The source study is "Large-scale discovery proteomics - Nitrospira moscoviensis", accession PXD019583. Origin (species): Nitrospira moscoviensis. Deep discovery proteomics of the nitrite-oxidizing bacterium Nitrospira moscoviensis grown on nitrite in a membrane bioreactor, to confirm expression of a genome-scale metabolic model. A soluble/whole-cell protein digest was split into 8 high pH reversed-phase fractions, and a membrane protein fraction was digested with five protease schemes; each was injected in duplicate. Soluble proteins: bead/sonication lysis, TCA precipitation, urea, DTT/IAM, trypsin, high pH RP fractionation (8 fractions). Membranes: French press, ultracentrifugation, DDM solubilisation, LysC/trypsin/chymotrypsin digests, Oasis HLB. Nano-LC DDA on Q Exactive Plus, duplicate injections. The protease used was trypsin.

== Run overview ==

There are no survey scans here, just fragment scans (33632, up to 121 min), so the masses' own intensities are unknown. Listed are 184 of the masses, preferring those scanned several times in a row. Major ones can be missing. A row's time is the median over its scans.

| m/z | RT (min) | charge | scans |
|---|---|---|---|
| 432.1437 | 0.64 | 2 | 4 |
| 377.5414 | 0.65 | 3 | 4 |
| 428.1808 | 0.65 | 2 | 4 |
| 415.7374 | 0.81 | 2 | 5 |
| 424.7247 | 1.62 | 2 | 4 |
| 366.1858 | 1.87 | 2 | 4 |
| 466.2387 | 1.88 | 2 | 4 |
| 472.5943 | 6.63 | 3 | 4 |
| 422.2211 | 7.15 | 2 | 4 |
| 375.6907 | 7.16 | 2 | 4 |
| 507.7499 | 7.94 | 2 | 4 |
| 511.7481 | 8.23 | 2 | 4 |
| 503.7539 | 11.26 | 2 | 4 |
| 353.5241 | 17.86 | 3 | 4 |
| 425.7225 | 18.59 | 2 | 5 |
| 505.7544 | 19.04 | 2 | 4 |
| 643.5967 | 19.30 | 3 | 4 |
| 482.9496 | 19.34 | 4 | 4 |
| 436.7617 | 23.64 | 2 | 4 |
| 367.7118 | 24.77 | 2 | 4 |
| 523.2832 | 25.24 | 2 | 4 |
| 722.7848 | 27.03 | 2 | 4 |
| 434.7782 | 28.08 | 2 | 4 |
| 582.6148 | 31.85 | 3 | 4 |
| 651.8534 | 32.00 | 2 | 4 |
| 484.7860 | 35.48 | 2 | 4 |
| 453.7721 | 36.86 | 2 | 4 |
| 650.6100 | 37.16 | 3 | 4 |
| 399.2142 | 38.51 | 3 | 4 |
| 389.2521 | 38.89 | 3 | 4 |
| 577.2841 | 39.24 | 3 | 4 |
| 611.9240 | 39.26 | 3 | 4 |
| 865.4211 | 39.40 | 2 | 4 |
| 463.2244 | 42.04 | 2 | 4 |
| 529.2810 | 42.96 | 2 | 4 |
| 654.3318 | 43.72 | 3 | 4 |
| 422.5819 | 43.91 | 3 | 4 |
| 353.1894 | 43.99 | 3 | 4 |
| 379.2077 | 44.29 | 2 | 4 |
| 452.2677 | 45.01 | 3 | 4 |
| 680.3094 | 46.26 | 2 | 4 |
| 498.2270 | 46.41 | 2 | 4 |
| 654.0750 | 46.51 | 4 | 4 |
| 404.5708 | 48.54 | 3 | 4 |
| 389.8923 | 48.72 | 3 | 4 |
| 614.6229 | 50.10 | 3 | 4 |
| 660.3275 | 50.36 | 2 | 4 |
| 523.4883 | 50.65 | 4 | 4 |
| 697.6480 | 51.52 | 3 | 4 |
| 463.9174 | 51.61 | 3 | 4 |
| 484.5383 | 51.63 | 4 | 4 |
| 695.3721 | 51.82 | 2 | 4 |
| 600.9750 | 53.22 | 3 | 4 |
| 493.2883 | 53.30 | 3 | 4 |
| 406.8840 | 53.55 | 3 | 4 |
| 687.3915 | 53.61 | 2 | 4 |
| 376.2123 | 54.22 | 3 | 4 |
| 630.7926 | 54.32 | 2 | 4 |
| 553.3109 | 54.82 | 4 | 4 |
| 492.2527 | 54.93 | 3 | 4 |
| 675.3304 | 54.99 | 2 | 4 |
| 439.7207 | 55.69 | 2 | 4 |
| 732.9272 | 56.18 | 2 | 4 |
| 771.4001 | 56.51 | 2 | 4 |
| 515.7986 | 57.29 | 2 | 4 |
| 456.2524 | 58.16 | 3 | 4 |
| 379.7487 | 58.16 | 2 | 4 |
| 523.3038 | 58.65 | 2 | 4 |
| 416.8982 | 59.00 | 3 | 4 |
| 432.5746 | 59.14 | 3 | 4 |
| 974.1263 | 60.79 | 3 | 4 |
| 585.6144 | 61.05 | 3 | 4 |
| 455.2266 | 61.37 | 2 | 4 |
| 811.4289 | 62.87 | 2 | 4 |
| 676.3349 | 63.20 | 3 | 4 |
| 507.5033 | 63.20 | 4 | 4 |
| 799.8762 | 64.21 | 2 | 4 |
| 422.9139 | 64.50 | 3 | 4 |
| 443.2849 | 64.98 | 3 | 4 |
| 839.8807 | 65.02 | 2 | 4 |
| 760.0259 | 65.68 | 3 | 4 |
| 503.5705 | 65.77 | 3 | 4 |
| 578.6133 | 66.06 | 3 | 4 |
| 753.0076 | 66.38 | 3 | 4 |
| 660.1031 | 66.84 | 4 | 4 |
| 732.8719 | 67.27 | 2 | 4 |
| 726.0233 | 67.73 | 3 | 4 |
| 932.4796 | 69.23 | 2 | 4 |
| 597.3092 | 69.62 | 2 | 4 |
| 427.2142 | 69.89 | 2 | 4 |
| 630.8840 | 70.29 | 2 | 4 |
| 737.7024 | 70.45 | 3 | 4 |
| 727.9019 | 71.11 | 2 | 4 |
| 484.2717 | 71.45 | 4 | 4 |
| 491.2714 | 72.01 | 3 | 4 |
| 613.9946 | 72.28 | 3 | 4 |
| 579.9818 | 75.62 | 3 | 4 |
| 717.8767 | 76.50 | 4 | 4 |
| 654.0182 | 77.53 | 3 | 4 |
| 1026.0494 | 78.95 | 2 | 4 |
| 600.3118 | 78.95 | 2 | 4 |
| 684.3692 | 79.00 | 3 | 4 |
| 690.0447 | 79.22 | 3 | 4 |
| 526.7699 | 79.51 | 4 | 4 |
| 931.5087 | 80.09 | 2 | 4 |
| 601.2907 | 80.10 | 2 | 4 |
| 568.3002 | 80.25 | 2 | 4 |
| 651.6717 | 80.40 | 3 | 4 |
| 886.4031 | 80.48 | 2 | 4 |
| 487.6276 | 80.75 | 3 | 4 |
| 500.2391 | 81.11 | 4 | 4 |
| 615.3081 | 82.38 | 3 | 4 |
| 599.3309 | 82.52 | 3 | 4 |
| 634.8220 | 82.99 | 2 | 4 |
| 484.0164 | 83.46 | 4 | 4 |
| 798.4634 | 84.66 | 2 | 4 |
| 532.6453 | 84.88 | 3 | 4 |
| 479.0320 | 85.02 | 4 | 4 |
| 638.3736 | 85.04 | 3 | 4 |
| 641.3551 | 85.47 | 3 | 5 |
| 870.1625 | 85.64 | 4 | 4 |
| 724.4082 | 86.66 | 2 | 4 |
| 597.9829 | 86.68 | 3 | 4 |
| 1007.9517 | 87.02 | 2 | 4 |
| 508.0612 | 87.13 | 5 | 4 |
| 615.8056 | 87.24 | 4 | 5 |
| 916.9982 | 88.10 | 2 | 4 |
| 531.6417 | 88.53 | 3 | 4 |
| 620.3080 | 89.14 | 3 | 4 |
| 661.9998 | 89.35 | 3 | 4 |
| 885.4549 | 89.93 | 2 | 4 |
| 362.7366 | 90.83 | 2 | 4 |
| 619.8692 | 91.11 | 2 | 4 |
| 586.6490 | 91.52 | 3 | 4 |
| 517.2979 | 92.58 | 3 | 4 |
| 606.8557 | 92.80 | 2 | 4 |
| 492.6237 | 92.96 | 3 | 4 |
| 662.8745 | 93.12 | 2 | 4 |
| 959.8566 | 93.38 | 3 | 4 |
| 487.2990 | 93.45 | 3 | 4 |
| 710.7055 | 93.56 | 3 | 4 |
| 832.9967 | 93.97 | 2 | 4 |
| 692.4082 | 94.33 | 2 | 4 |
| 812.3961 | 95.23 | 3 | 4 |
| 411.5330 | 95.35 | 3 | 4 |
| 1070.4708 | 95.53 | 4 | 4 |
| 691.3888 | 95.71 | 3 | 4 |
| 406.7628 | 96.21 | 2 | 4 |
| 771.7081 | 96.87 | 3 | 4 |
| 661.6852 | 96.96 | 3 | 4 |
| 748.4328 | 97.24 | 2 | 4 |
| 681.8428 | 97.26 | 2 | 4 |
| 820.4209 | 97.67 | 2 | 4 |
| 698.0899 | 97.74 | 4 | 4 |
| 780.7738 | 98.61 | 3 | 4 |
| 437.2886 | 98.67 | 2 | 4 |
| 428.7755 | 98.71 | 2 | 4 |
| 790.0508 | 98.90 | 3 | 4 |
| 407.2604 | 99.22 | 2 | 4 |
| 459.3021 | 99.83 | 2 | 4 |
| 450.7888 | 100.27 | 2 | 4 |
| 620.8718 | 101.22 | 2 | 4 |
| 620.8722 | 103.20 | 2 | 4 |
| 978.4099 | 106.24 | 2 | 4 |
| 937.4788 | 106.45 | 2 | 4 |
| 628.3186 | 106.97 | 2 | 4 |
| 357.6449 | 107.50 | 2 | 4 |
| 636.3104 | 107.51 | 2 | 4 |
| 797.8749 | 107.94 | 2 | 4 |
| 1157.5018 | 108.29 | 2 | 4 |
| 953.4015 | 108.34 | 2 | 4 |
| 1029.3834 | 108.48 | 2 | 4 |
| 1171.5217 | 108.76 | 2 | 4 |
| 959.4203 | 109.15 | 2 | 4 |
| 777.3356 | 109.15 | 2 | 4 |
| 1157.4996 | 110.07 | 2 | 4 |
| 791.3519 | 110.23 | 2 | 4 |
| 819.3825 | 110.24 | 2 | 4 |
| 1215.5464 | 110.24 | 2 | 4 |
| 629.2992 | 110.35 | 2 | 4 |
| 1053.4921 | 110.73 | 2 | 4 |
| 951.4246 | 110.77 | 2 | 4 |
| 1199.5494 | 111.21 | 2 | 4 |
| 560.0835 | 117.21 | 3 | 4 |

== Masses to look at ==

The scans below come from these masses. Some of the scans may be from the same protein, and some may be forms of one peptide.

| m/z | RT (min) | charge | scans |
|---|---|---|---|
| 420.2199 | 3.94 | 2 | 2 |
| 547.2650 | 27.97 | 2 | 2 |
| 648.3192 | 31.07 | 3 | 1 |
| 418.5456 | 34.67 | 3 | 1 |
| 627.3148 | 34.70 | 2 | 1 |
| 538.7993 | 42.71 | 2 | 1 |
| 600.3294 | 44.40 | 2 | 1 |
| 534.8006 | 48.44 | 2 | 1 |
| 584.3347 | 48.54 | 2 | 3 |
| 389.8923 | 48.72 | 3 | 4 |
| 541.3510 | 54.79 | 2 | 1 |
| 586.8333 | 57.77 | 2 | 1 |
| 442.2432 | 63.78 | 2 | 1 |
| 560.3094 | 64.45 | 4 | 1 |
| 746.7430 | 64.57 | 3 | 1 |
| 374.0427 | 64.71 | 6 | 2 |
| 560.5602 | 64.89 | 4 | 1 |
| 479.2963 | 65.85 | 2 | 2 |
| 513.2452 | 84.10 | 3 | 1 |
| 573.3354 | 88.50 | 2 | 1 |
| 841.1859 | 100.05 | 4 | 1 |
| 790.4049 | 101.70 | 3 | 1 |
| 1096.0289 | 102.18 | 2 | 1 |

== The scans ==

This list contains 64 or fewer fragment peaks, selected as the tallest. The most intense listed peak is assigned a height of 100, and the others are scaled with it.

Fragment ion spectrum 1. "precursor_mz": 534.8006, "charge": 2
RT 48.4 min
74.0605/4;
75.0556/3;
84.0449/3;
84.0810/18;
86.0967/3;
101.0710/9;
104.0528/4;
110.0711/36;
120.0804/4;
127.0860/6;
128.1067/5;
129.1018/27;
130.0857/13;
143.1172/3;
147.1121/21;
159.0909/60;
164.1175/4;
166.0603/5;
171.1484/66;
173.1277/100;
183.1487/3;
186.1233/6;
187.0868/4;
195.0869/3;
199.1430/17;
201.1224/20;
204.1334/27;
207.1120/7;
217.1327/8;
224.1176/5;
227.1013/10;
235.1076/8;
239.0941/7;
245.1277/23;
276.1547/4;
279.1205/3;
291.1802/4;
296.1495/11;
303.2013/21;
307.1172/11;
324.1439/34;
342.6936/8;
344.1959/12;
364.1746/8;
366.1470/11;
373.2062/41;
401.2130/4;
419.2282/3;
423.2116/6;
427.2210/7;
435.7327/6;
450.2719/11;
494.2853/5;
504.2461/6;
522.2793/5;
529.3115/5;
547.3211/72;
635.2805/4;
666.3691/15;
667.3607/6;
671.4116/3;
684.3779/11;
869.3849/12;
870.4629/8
Potential peptides:
* VVWHPFVGK (0.99)
Interpreted peaks: 547.3211 = y5+; 171.1484 = a2+; 159.0909 = immonium W; 110.0711 = immonium H; 324.1439 = int. WH; 129.1018 = y1-H2O+; 204.1334 = y2+; 245.1277 = int. PF; 147.1121 = y1+; 303.2013 = y3+; 84.0810 = immonium K-NH3; 199.1430 = b2+; 130.0857 = y1-NH3+; 344.1959 = int. PFV; 684.3779 = y6+; 450.2719 = y4+; 296.1495 = int. WH-CO; 870.4629 = y7+; 217.1327 = int. PF-CO; 342.6936 = y6++; 427.2210 = y7-NH3++; 435.7327 = y7++; 186.1233 = y2-H2O+; 423.2116 = int. VWH; 522.2793 = b4+; 494.2853 = a4+; 120.0804 = immonium F

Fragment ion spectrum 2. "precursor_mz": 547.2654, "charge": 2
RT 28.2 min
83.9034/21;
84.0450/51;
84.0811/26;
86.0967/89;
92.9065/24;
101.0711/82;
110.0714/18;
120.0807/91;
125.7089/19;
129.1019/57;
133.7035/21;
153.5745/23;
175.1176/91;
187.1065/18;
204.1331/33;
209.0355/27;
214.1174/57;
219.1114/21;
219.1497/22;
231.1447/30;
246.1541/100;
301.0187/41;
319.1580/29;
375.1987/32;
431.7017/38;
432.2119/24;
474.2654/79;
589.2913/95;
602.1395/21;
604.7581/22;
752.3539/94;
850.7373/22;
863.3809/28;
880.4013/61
Potential peptides:
* GGVQYDVEAR (0.99)
Interpreted peaks: 246.1541 = y2+; 589.2913 = y5+; 752.3539 = y6+; 175.1176 = y1+; 101.0711 = immonium Q; 474.2654 = y4+; 880.4013 = y7+; 214.1174 = b3+; 84.0450 = immonium E-H2O; 431.7017 = y7-H2O++; 375.1987 = y3+; 863.3809 = y7-NH3+

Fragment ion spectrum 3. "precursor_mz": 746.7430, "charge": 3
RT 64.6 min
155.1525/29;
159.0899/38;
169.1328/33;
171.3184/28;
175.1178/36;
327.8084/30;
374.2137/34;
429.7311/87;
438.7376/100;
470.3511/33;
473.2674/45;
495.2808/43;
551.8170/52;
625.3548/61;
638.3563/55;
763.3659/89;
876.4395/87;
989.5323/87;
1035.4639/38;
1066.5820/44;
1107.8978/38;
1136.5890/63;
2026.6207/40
Potential peptides:
* GRPIVDHTLLFLLNAHHER (0.90)
Interpreted peaks: 438.7376 = b8++; 763.3659 = y6+; 876.4395 = y7+; 429.7311 = b8-H2O++; 989.5323 = y8+; 1136.5890 = y9+; 625.3548 = b11++; 638.3563 = b6+; 551.8170 = b10++; 495.2808 = b9++; 175.1178 = y1+

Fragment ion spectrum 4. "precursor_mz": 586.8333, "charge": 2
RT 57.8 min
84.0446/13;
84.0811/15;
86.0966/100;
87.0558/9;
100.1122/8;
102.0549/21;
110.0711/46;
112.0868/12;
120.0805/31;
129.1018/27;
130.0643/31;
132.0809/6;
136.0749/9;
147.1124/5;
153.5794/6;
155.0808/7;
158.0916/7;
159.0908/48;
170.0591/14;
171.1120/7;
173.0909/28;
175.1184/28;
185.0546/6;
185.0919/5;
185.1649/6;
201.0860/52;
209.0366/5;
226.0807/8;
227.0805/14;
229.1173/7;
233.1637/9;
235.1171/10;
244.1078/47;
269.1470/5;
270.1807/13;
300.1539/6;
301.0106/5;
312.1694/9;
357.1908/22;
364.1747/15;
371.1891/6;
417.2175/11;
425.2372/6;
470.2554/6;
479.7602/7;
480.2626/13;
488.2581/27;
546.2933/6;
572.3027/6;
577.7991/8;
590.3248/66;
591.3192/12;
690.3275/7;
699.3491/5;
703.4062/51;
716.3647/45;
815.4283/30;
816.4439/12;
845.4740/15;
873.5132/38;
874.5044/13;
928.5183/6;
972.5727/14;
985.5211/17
Potential peptides:
* AEVGLIGTLSGR (0.90)
Interpreted peaks: 86.0966 = immonium L/I; 590.3248 = y6+; 201.0860 = b2+; 703.4062 = y7+; 873.5132 = y9+; 173.0909 = a2+; 175.1184 = y1+; 102.0549 = immonium E; 972.5727 = y10+; 84.0446 = immonium E-H2O; 270.1807 = int. VGL; 112.0868 = immonium R-NH3; 158.0916 = y1-NH3+; 300.1539 = b3+; 470.2554 = b5+
Probably co-isolated: WGLVEVAAGNR (2+), giving 244.1078 = b2+; 357.1908 = b3+; 417.2175 = y4+; 488.2581 = y5+; 716.3647 = y7+; 815.4283 = y8+; 928.5183 = y9+

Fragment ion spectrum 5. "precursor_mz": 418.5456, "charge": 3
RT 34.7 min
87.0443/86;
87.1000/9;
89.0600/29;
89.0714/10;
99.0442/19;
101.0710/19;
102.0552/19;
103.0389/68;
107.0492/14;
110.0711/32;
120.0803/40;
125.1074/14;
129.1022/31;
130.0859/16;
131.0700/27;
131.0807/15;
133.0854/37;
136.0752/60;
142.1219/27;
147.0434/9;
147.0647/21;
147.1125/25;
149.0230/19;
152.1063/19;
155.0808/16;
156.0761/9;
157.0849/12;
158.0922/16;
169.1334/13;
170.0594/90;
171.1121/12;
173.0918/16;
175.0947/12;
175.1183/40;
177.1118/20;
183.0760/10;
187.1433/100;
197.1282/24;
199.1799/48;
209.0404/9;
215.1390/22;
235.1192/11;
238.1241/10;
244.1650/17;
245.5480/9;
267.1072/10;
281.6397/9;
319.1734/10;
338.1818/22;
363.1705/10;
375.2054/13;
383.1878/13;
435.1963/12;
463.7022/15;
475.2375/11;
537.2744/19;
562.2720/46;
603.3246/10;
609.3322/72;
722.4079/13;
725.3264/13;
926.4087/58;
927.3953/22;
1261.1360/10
Potential peptides:
* LTIGGSYSHYR (0.99)
Interpreted peaks: 187.1433 = a2+; 136.0752 = immonium Y; 926.4087 = y8+; 562.2720 = y4+; 175.1183 = y1+; 110.0711 = immonium H; 197.1282 = b2-H2O+; 338.1818 = y2+; 215.1390 = b2+; 158.0922 = y1-NH3+; 463.7022 = y8++; 725.3264 = y5+; 435.1963 = y7++; 475.2375 = y3+; 238.1241 = y3++; 363.1705 = y5++; 281.6397 = y4++

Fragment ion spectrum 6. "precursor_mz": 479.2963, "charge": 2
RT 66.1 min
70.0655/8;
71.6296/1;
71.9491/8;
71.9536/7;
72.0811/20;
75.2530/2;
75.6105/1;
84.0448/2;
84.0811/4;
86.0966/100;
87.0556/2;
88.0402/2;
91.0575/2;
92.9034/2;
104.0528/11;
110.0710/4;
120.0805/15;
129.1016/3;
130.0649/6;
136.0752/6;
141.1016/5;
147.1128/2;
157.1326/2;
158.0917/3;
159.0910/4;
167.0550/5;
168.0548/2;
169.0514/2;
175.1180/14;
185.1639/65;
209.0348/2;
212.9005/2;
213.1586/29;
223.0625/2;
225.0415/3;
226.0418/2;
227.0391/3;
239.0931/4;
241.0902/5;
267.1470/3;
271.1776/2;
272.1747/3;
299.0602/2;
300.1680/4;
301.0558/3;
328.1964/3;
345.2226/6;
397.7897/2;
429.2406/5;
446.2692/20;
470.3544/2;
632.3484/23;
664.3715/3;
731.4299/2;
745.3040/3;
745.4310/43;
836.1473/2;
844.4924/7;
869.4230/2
Potential peptides:
* IVLWTGLR (0.99)
Interpreted peaks: 86.0966 = immonium L/I; 185.1639 = a2+; 745.4310 = y6+; 213.1586 = b2+; 632.3484 = y5+; 446.2692 = y4+; 72.0811 = immonium V; 175.1180 = y1+; 844.4924 = y7+; 345.2226 = y3+; 429.2406 = y4-NH3+; 159.0910 = immonium W; 300.1680 = int. LW; 272.1747 = int. LW-CO; 158.0917 = y1-NH3+; 328.1964 = y3-NH3+; 271.1776 = y2-NH3+

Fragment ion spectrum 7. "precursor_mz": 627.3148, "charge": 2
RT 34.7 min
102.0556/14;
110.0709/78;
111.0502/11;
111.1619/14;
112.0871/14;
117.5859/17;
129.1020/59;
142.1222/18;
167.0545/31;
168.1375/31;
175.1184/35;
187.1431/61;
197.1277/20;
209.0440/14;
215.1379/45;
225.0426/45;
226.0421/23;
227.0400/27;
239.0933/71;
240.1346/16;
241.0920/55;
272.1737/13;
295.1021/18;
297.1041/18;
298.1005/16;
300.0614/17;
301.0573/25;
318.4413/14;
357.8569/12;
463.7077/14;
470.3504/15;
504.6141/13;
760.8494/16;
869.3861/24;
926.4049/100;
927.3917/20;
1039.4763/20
The same neutral mass as scan 5, at another charge and at about the same time. Recurring here: scan 5's b2+, y1+, y8+ and y8++.
Potential peptides:
* LTIGGSYSHYR (0.90)
Interpreted peaks: 926.4049 = y8+; 110.0709 = immonium H; 187.1431 = a2+; 215.1379 = b2+; 175.1184 = y1+; 869.3861 = y7+; 197.1277 = b2-H2O+; 463.7077 = y8++; 112.0871 = immonium R-NH3

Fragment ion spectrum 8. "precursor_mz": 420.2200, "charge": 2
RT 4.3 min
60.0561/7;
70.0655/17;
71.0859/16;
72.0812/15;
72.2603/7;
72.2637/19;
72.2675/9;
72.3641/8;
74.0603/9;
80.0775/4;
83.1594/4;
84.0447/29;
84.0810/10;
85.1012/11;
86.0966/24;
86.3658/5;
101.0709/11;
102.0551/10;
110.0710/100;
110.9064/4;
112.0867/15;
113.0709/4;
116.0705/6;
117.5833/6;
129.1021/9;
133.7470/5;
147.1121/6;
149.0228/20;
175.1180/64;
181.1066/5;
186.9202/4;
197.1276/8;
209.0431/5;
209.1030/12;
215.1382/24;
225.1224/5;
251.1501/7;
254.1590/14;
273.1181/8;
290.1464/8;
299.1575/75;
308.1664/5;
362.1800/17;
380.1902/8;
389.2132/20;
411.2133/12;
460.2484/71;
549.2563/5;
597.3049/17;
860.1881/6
Potential peptides:
* ELHAVDR (0.99)
Interpreted peaks: 110.0710 = immonium H; 299.1575 = y5++; 460.2484 = y4+; 175.1180 = y1+; 84.0447 = immonium E-H2O; 215.1382 = a2+; 86.0966 = immonium L/I; 389.2132 = y3+; 362.1800 = b3-H2O+; 597.3049 = y5+; 112.0867 = immonium R-NH3; 72.0812 = immonium V; 209.1030 = int. HA; 411.2133 = prec-H2O++; 102.0551 = a1+; 290.1464 = y2+; 273.1181 = y2-NH3+; 380.1902 = b3+; 251.1501 = int. LH; 225.1224 = b2-H2O+; 181.1066 = int. HA-CO

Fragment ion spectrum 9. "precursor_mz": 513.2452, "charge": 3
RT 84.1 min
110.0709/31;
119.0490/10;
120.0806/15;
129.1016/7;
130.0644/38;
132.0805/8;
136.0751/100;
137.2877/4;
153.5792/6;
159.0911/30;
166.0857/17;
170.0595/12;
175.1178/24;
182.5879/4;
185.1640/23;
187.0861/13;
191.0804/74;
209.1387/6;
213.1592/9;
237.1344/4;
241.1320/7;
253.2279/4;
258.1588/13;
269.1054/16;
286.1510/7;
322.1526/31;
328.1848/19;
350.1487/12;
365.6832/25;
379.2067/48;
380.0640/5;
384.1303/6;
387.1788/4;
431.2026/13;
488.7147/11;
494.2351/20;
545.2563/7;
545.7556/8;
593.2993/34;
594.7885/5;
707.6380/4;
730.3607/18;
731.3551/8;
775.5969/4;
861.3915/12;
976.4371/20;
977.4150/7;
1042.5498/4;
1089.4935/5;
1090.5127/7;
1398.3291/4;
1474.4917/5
Potential peptides:
* YWVLDMHVDGFR (0.99)
Interpreted peaks: 136.0751 = immonium Y; 379.2067 = y3+; 593.2993 = y5+; 322.1526 = a2+; 110.0709 = immonium H; 159.0911 = immonium W; 365.6832 = y6++; 175.1178 = y1+; 185.1640 = int. VL-CO; 976.4371 = y8+; 494.2351 = y4+; 328.1848 = int. VLD; 730.3607 = y6+; 269.1054 = int. MH; 120.0806 = immonium F; 431.2026 = y7++; 258.1588 = int. WV-CO; 861.3915 = y7+; 350.1487 = b2+; 488.7147 = y8++; 213.1592 = int. VL; 545.7556 = y9++ iso1; 545.2563 = y9++; 286.1510 = int. WV; 209.1387 = int. HV-CO; 384.1303 = int. DMH; 594.7885 = y10++; 1089.4935 = y9+; 237.1344 = int. HV

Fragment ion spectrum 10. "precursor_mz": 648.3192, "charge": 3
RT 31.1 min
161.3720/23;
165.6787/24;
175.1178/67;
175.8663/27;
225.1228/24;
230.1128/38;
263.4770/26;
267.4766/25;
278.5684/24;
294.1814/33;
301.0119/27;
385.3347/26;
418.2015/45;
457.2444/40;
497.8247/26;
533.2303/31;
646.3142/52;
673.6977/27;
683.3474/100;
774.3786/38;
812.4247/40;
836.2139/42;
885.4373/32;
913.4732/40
Potential peptides:
* QERPSTLTQQQLDQDR (0.90)
Interpreted peaks: 175.1178 = y1+; 646.3142 = y5+; 418.2015 = y3+; 457.2444 = b8++; 913.4732 = b8+; 812.4247 = b7+; 774.3786 = y6+; 230.1128 = a2+; 533.2303 = y4+

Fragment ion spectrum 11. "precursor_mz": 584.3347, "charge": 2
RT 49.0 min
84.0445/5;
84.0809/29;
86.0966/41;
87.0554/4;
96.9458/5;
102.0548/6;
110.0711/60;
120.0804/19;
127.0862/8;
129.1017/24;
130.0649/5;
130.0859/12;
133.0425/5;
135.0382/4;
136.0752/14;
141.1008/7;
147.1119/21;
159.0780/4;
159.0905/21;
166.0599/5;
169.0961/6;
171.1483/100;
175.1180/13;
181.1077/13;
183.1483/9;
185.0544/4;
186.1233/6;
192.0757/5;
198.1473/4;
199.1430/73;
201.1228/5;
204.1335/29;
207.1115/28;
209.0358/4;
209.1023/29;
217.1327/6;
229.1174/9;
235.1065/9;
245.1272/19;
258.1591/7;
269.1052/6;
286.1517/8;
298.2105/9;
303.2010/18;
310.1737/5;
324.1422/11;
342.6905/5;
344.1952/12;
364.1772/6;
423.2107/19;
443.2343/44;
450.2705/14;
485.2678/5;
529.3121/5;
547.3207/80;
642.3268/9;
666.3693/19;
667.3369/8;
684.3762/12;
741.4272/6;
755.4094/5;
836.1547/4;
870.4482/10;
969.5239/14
Relative to scan 1, the neutral mass is about 99.07 Da heavier. Recurring here: that scan's y1+, y2+, y3+, y4+, y5+, y6+, y6++ and y7+. Shifted by that mass, divided by the ion's charge: scan 1's y7++ to 485.2678 (y8++ here).
Potential peptides:
* VVVWHPFVGK (0.99)
Interpreted peaks: 171.1483 = a2+; 547.3207 = y5+; 199.1430 = b2+; 110.0711 = immonium H; 84.0809 = immonium K-NH3; 204.1335 = y2+; 129.1017 = y1-H2O+; 159.0905 = immonium W; 147.1119 = y1+; 423.2107 = int. VWH; 120.0804 = immonium F; 245.1272 = int. PF; 303.2010 = y3+; 969.5239 = y8+; 450.2705 = y4+; 344.1952 = int. PFV; 684.3762 = y6+; 130.0859 = y1-NH3+; 324.1422 = int. WH; 870.4482 = y7+; 298.2105 = b3+; 286.1517 = int. VW; 258.1591 = int. VW-CO; 217.1327 = int. PF-CO; 186.1233 = y2-H2O+; 485.2678 = y8++; 342.6905 = y6++

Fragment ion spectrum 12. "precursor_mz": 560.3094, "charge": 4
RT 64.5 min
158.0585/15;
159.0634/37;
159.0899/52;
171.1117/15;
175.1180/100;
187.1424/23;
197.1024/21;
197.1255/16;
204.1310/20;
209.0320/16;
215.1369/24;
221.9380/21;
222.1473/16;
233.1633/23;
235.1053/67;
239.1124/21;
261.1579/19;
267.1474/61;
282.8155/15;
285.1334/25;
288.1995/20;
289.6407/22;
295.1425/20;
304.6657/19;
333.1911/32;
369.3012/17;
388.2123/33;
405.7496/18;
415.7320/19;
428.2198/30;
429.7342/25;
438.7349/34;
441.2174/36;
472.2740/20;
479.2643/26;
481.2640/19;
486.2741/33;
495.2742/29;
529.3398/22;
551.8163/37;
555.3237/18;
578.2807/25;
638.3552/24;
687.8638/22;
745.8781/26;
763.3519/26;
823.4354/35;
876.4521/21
Same neutral mass as scan 3, in a different charge state and at about the same time. The peaks in common include that scan's b6+, b8++, b9++, b10++, y1+ and y6+.
Potential peptides:
* GRPIVDHTLLFLLNAHHER (0.99)
Interpreted peaks: 175.1180 = y1+; 551.8163 = b10++; 441.2174 = y3+; 438.7349 = b8++; 486.2741 = b9-H2O++; 388.2123 = b7++; 495.2742 = b9++; 763.3519 = y6+; 578.2807 = y4+; 429.7342 = b8-H2O++; 638.3552 = b6+; 289.6407 = y4++; 876.4521 = b8+; 197.1024 = b2-NH3+

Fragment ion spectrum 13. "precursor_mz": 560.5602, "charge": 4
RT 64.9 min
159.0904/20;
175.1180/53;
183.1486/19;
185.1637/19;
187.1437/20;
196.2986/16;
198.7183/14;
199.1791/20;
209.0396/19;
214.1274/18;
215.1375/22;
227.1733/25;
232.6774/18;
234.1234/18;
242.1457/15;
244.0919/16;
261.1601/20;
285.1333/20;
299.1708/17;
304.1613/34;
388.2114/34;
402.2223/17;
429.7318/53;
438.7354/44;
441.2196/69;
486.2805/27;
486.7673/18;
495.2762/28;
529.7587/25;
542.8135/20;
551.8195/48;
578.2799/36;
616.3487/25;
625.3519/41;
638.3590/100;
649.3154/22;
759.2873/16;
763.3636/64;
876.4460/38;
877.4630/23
Potential peptides:
* GRPIVDHTLLFLLNAHHER as its M+1 isotope (0.99)
Interpreted peaks: 638.3590 = b6+; 441.2196 = y3+; 763.3636 = y6+; 429.7318 = b8-H2O++; 175.1180 = y1+; 551.8195 = b10++; 438.7354 = b8++; 625.3519 = b11++; 876.4460 = y7+; 578.2799 = y4+; 388.2114 = b7++; 304.1613 = y2+; 495.2762 = b9++; 486.2805 = b9-H2O++; 616.3487 = b11-H2O++; 227.1733 = int. LL; 215.1375 = int. TL; 649.3154 = y5+; 261.1601 = int. LF; 187.1437 = int. TL-CO; 542.8135 = b10-H2O++; 199.1791 = int. LL-CO; 214.1274 = b2+; 486.7673 = b9-NH3++; 299.1708 = int. LNA

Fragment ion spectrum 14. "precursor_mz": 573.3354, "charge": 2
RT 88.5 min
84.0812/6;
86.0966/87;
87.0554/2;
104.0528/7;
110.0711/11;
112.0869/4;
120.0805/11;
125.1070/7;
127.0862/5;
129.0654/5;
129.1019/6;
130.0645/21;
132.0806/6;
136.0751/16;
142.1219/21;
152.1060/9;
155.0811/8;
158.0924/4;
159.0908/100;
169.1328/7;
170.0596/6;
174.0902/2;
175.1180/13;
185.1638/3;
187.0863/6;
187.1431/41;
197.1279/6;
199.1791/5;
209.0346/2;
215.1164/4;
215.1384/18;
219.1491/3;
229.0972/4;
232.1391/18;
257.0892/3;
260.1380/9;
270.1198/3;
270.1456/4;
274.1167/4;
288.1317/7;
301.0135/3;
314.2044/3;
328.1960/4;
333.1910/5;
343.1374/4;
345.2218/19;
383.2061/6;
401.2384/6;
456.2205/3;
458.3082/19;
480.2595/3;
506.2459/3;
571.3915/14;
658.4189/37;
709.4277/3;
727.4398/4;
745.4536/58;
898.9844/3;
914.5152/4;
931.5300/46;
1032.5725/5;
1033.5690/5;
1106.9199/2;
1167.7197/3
Potential peptides:
* LTWSSLILGR (0.99)
Interpreted peaks: 159.0908 = immonium W; 86.0966 = immonium L/I; 745.4536 = y7+; 931.5300 = y8+; 187.1431 = a2+; 658.4189 = y6+; 458.3082 = y4+; 345.2218 = y3+; 232.1391 = y2+; 215.1384 = b2+; 571.3915 = y5+; 175.1180 = y1+; 260.1380 = int. TW-CO; 288.1317 = int. TW; 383.2061 = b3-H2O+; 197.1279 = b2-H2O+; 401.2384 = int. SSLI; 1033.5690 = y9+ iso1; 1032.5725 = y9+; 727.4398 = y7-H2O+; 274.1167 = int. WS; 112.0869 = immonium R-NH3; 328.1960 = y3-NH3+; 215.1164 = y2-NH3+; 158.0924 = y1-NH3+; 914.5152 = y8-NH3+; 314.2044 = int. SLI; 270.1198 = int. TW-H2O

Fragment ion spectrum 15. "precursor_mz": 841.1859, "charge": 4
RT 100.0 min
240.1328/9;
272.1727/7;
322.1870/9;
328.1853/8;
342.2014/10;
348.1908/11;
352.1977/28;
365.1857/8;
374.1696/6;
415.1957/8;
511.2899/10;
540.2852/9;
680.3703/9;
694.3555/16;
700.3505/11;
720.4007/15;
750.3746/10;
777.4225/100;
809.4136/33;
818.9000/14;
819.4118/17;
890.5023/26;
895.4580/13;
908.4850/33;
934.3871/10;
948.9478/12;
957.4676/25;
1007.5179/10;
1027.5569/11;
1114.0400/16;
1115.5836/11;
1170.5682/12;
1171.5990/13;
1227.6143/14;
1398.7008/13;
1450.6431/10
Potential peptides:
* TLHSAGIEVILDVVYNHTAEGNHLGPTLSFR as its M+1 isotope (0.99)
Interpreted peaks: 777.4225 = y7+; 908.4850 = b9+; 809.4136 = b8+; 352.1977 = b3+; 890.5023 = y8+; 957.4676 = y17++; 1114.0400 = y20++; 720.4007 = y6+; 1227.6143 = b23-NH3++; 818.9000 = y15++; 1398.7008 = y13+; 1170.5682 = y21++; 948.9478 = y17-NH3++; 348.1908 = int. LSF; 1027.5569 = y9+; 750.3746 = y14++; 342.2014 = int. IEV; 511.2899 = b10++; 680.3703 = b7+; 322.1870 = y2+; 328.1853 = int. LDV

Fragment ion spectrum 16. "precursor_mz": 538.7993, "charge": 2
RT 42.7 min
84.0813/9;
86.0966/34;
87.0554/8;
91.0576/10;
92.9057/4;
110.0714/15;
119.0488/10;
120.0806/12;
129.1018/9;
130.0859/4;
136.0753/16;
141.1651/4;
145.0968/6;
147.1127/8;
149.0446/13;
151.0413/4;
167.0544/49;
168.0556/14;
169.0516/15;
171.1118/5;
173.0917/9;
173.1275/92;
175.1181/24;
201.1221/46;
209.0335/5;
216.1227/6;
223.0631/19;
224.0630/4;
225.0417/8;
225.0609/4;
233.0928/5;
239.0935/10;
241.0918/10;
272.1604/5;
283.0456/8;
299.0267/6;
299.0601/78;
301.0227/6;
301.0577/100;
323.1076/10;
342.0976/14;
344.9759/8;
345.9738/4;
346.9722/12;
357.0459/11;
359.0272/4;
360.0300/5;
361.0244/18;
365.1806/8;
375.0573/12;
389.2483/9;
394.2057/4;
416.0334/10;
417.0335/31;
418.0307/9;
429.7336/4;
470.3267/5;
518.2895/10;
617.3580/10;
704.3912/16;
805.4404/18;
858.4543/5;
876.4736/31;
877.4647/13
Potential peptides:
* SLATSVETIR (0.99)
Interpreted peaks: 173.1275 = a2+; 201.1221 = b2+; 86.0966 = immonium L/I; 876.4736 = y8+; 175.1181 = y1+; 805.4404 = y7+; 704.3912 = y6+; 617.3580 = y5+; 518.2895 = y4+; 389.2483 = y3+; 272.1604 = b3+; 429.7336 = y8-H2O++

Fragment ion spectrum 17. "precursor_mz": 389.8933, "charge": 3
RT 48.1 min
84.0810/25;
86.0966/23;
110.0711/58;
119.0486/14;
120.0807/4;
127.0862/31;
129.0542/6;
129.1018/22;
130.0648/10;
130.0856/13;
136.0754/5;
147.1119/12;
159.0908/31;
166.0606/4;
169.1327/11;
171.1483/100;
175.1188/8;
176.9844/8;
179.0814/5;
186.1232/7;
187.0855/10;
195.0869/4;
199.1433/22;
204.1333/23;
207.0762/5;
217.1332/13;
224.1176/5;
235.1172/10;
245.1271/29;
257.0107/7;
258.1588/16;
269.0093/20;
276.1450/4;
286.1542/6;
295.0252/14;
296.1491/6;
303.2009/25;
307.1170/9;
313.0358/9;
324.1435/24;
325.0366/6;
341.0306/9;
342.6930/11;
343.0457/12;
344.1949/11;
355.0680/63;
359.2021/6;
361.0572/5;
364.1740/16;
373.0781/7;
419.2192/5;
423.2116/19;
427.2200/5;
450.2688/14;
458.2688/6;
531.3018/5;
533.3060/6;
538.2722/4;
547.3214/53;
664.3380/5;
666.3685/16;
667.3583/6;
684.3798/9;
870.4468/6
Same neutral mass as scan 11, at another charge. Shared peaks include that scan's b2+, y1+, y2+, y3+, y4+, y5+, y6+ and y6++.
Potential peptides:
* VVVWHPFVGK (0.99)
Interpreted peaks: 171.1483 = a2+; 110.0711 = immonium H; 547.3214 = y5+; 159.0908 = immonium W; 245.1271 = int. PF; 303.2009 = y3+; 84.0810 = immonium K-NH3; 324.1435 = int. WH; 204.1333 = y2+; 129.1018 = y1-H2O+; 199.1433 = b2+; 423.2116 = int. VWH; 258.1588 = int. VW-CO; 450.2688 = y4+; 130.0856 = y1-NH3+; 217.1332 = int. PF-CO; 147.1119 = y1+; 344.1949 = int. PFV; 342.6930 = y6++; 235.1172 = int. HP; 684.3798 = y6+; 186.1232 = y2-H2O+; 286.1542 = int. VW; 296.1491 = int. WH-CO; 667.3583 = y6-NH3+; 427.2200 = y7-NH3++; 120.0807 = immonium F

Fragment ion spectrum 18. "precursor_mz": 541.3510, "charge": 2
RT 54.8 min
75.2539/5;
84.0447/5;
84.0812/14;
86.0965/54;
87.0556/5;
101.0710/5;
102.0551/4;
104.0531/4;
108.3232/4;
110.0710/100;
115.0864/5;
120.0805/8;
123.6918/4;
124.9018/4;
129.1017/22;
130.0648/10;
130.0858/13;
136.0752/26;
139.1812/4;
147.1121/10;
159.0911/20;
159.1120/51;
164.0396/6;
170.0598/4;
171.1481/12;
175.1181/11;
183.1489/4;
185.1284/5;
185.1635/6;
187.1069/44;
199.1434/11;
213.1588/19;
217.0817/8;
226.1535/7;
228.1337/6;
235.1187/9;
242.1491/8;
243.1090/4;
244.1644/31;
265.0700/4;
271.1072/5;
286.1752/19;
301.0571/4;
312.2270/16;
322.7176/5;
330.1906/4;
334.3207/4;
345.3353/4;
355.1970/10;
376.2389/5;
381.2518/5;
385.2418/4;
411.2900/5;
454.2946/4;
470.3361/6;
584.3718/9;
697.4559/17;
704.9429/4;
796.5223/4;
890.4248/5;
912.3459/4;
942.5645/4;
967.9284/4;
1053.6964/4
Potential peptides:
* SVVVLVLQPK (0.99)
Interpreted peaks: 86.0965 = immonium L/I; 159.1120 = a2+; 187.1069 = b2+; 244.1644 = y2+; 129.1017 = y1-H2O+; 286.1752 = b3+; 697.4559 = y6+; 312.2270 = int. VVL; 84.0812 = immonium K-NH3; 130.0858 = y1-NH3+; 147.1121 = y1+; 355.1970 = y3-NH3+; 584.3718 = y5+; 226.1535 = y2-H2O+; 101.0710 = immonium Q; 84.0447 = immonium Q-NH3; 385.2418 = b4+; 796.5223 = y7+

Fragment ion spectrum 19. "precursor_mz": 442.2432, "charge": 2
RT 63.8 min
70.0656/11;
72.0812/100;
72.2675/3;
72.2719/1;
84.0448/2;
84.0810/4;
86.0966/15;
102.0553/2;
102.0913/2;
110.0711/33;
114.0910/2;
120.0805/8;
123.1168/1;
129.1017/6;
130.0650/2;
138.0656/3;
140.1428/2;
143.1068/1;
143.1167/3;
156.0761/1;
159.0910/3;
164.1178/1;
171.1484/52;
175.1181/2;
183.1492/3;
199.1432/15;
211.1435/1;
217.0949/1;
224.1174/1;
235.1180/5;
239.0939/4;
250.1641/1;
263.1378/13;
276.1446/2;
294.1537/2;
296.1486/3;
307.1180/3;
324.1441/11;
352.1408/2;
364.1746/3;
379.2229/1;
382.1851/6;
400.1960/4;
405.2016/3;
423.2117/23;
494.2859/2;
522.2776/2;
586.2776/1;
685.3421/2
Against scan 11, this peptide measures about 284.18 Da lighter. The peaks in common include that scan's b2+. Shifted by that mass: scan 11's y5+ to 263.1378 (y2+ here), y6+ to 400.1960 (y3+ here), y7+ to 586.2776 (y4+ here), y8+ to 685.3421 (y5+ here).
Potential peptides:
* VVVWHPF (0.55)
Interpreted peaks: 72.0812 = immonium V; 171.1484 = a2+; 110.0711 = immonium H; 423.2117 = int. VWH; 199.1432 = b2+; 263.1378 = y2+; 324.1441 = int. WH; 70.0656 = immonium P; 120.0805 = immonium F; 382.1851 = y3-H2O+; 235.1180 = int. HP; 400.1960 = y3+; 296.1486 = int. WH-CO; 159.0910 = immonium W; 685.3421 = y5+; 522.2776 = int. VVWH; 586.2776 = y4+

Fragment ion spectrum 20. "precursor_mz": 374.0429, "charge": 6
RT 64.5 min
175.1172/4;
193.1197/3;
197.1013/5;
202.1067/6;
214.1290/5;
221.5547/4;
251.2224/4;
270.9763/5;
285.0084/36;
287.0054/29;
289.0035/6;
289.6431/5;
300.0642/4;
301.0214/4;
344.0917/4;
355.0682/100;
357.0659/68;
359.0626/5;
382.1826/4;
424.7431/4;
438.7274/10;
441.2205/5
Potential peptides:
* GRPIVDHTLLFLLNAHHER as its M+1 isotope (0.85)
Interpreted peaks: 438.7274 = y7++; 214.1290 = b2+; 441.2205 = y3+; 289.6431 = y4++; 197.1013 = b2-NH3+; 382.1826 = y6++; 175.1172 = y1+

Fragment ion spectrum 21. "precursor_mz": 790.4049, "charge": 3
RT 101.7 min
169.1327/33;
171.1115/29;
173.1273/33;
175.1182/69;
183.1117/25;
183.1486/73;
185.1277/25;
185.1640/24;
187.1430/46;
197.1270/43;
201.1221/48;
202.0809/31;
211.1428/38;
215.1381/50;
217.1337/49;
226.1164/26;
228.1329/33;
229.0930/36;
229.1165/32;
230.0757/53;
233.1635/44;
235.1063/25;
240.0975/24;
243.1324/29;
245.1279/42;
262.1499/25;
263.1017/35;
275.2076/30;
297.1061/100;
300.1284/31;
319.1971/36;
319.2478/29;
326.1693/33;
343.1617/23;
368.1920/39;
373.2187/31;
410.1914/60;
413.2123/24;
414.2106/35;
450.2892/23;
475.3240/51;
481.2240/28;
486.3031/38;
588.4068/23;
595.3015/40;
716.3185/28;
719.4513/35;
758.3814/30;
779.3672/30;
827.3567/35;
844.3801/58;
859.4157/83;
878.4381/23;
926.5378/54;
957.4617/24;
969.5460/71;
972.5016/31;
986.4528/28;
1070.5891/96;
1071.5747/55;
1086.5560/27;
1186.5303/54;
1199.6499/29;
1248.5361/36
Potential peptides:
* FPLDDQQLNDLTSYMLSLKK (0.99)
Interpreted peaks: 1070.5891 = y9+; 969.5460 = y8+; 844.3801 = b7+; 1186.5303 = b10+; 475.3240 = y4+; 217.1337 = a2+; 245.1279 = b2+; 827.3567 = b7-NH3+; 719.4513 = y6+; 326.1693 = int. PLD; 275.2076 = y2+; 716.3185 = b6+; 957.4617 = b8+; 343.1617 = int. LND; 588.4068 = y5+

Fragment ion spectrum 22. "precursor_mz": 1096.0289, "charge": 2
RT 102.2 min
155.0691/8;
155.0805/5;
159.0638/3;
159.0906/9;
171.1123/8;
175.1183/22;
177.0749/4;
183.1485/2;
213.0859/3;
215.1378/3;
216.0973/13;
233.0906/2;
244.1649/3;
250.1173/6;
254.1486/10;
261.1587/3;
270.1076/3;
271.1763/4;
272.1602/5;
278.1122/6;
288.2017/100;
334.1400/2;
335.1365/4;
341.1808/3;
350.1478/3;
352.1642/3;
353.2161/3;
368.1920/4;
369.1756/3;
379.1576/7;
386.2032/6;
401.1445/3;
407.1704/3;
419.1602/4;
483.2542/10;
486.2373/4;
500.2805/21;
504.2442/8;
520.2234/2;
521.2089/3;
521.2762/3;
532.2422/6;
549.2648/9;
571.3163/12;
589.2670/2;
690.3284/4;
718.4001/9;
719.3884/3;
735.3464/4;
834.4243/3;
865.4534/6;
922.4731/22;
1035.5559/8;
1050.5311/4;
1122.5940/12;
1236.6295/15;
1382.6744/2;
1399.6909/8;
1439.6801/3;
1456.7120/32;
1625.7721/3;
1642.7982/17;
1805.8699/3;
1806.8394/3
Potential peptides:
* GLTNYWGYNSIGFFAPDIR (0.99)
Interpreted peaks: 288.2017 = y2+; 1456.7120 = y13+; 922.4731 = y8+; 175.1183 = y1+; 500.2805 = y4+; 1642.7982 = y14+; 1236.6295 = y11+; 216.0973 = int. TN; 571.3163 = y5+; 1122.5940 = y10+; 483.2542 = y4-NH3+; 254.1486 = b3-H2O+; 159.0906 = immonium W; 549.2648 = b5+; 1035.5559 = y9+; 171.1123 = b2+; 1399.6909 = y12+; 379.1576 = int. TNY; 386.2032 = b4+; 278.1122 = int. NY; 250.1173 = int. NY-CO; 532.2422 = b5-NH3+; 865.4534 = y7+; 272.1602 = b3+; 735.3464 = b6+; 271.1763 = y2-NH3+; 368.1920 = b4-H2O+; 335.1365 = int. GYN; 407.1704 = int. YWG; 369.1756 = b4-NH3+; 215.1378 = int. LT; 352.1642 = int. GFF; 521.2089 = int. NYWG; 213.0859 = int. PD; 350.1478 = int. YW; 1805.8699 = y15+; 1439.6801 = y13-NH3+; 1625.7721 = y14-NH3+; 244.1649 = a3+; 1382.6744 = y12-NH3+

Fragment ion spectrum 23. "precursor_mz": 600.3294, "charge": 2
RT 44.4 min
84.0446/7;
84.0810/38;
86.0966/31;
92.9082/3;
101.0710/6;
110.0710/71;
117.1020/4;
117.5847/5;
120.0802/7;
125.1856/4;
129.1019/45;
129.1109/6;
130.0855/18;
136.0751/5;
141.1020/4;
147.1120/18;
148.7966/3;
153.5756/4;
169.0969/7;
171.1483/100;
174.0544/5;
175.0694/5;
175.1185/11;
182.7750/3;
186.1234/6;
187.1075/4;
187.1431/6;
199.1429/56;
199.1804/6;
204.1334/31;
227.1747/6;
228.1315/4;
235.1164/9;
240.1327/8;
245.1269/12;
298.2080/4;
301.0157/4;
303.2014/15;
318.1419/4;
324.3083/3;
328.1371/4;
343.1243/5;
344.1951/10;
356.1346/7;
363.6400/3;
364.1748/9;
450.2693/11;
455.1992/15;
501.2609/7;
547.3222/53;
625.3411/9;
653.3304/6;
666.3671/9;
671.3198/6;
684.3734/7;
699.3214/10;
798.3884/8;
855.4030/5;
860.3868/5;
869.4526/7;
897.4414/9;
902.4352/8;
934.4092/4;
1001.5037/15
Compared with scan 17, the neutral mass is about 31.99 Da heavier. Recurring here: scan 17's b2+, y1+, y2+, y3+, y4+, y5+ and y6+.
Potential peptides:
* VVVW[+31.9898]HPFVGK (0.90)
Interpreted peaks: 171.1483 = a2+; 110.0710 = immonium H; 199.1429 = b2+; 547.3222 = y5+; 129.1019 = y1-H2O+; 84.0810 = immonium K-NH3; 204.1334 = y2+; 147.1120 = y1+; 130.0855 = y1-NH3+; 1001.5037 = y8+; 303.2014 = y3+; 455.1992 = int. VW[+31.9898]H; 245.1269 = int. PF; 450.2693 = y4+; 344.1951 = int. PFV; 235.1164 = int. HP; 625.3411 = a5+; 902.4352 = y7+; 684.3734 = y6+; 120.0802 = immonium F; 356.1346 = int. W[+31.9898]H; 501.2609 = y8++; 186.1234 = y2-H2O+; 653.3304 = b5+; 318.1419 = int. VW[+31.9898]; 187.1075 = y2-NH3+; 328.1371 = int. W[+31.9898]H-CO; 298.2080 = b3+

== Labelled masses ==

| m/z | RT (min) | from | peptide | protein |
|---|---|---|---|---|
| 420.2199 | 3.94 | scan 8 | ELHAVDR | glgX |
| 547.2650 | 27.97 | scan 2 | GGVQYDVEAR | glgX |
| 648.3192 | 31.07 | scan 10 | QERPSTLTQQQLDQDR | TonB-dependent receptor (A0A0K2GAR6) |
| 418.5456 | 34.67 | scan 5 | LTIGGSYSHYR | TonB-dependent receptor (A0A0K2GAR6) |
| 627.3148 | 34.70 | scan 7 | LTIGGSYSHYR | TonB-dependent receptor (A0A0K2GAR6) |
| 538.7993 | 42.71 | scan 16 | SLATSVETIR | TonB-dependent receptor (A0A0K2GAR6) |
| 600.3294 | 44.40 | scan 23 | VVVW[+31.9898]HPFVGK | Rhamnogalacturonan lyase domain-containing protein (A0A0K2GHF5) |
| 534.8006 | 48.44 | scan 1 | VVWHPFVGK | Rhamnogalacturonan lyase domain-containing protein (A0A0K2GHF5) |
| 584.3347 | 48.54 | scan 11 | VVVWHPFVGK | Rhamnogalacturonan lyase domain-containing protein (A0A0K2GHF5) |
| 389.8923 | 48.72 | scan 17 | VVVWHPFVGK | Rhamnogalacturonan lyase domain-containing protein (A0A0K2GHF5) |
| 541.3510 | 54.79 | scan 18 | SVVVLVLQPK | glgX |
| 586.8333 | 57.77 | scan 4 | AEVGLIGTLSGR | TonB-dependent receptor (A0A0K2GAR6) |
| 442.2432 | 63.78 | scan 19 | VVVWHPF (uncertain) | Rhamnogalacturonan lyase domain-containing protein (A0A0K2GHF5), if the peptide is right |
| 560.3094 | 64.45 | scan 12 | GRPIVDHTLLFLLNAHHER | glgX |
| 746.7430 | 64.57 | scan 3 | GRPIVDHTLLFLLNAHHER | glgX |
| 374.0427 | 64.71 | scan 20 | GRPIVDHTLLFLLNAHHER as its M+1 isotope | glgX |
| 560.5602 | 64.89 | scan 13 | GRPIVDHTLLFLLNAHHER as its M+1 isotope | glgX |
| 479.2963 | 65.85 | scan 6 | IVLWTGLR | TonB-dependent receptor (A0A0K2GAR6) |
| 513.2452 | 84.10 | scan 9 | YWVLDMHVDGFR | glgX |
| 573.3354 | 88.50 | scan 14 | LTWSSLILGR | TonB-dependent receptor (A0A0K2GAR6) |
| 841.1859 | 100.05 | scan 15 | TLHSAGIEVILDVVYNHTAEGNHLGPTLSFR as its M+1 isotope | glgX |
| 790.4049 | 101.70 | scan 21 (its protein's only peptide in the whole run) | FPLDDQQLNDLTSYMLSLKK | qcrB (rests on one peptide) |
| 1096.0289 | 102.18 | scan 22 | GLTNYWGYNSIGFFAPDIR | glgX |

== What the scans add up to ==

- Scans 1, 11, 17 and 23: 2 peptides of Rhamnogalacturonan lyase domain-containing protein (NITMOv2_3655, A0A0K2GHF5). These scans cover residues 233-242 of its 265 residues. Scan 19 may belong here too.
- Scans 2, 3, 8, 9, 12, 13, 15, 18, 20 and 22: 7 peptides of Glycogen operon protein GlgX-like protein (glgX, A0A0K2GH55). These scans cover residues 228-246, 266-296, 341-352, 362-368, 643-661 and 696-715 of its 715 residues.
- Scans 4, 5, 6, 7, 10, 14 and 16: 6 peptides of TonB-dependent receptor (NITMOv2_1614, A0A0K2GAR6). These scans cover residues 266-292, 365-374, 397-406, 430-437 and 625-636 of its 715 residues.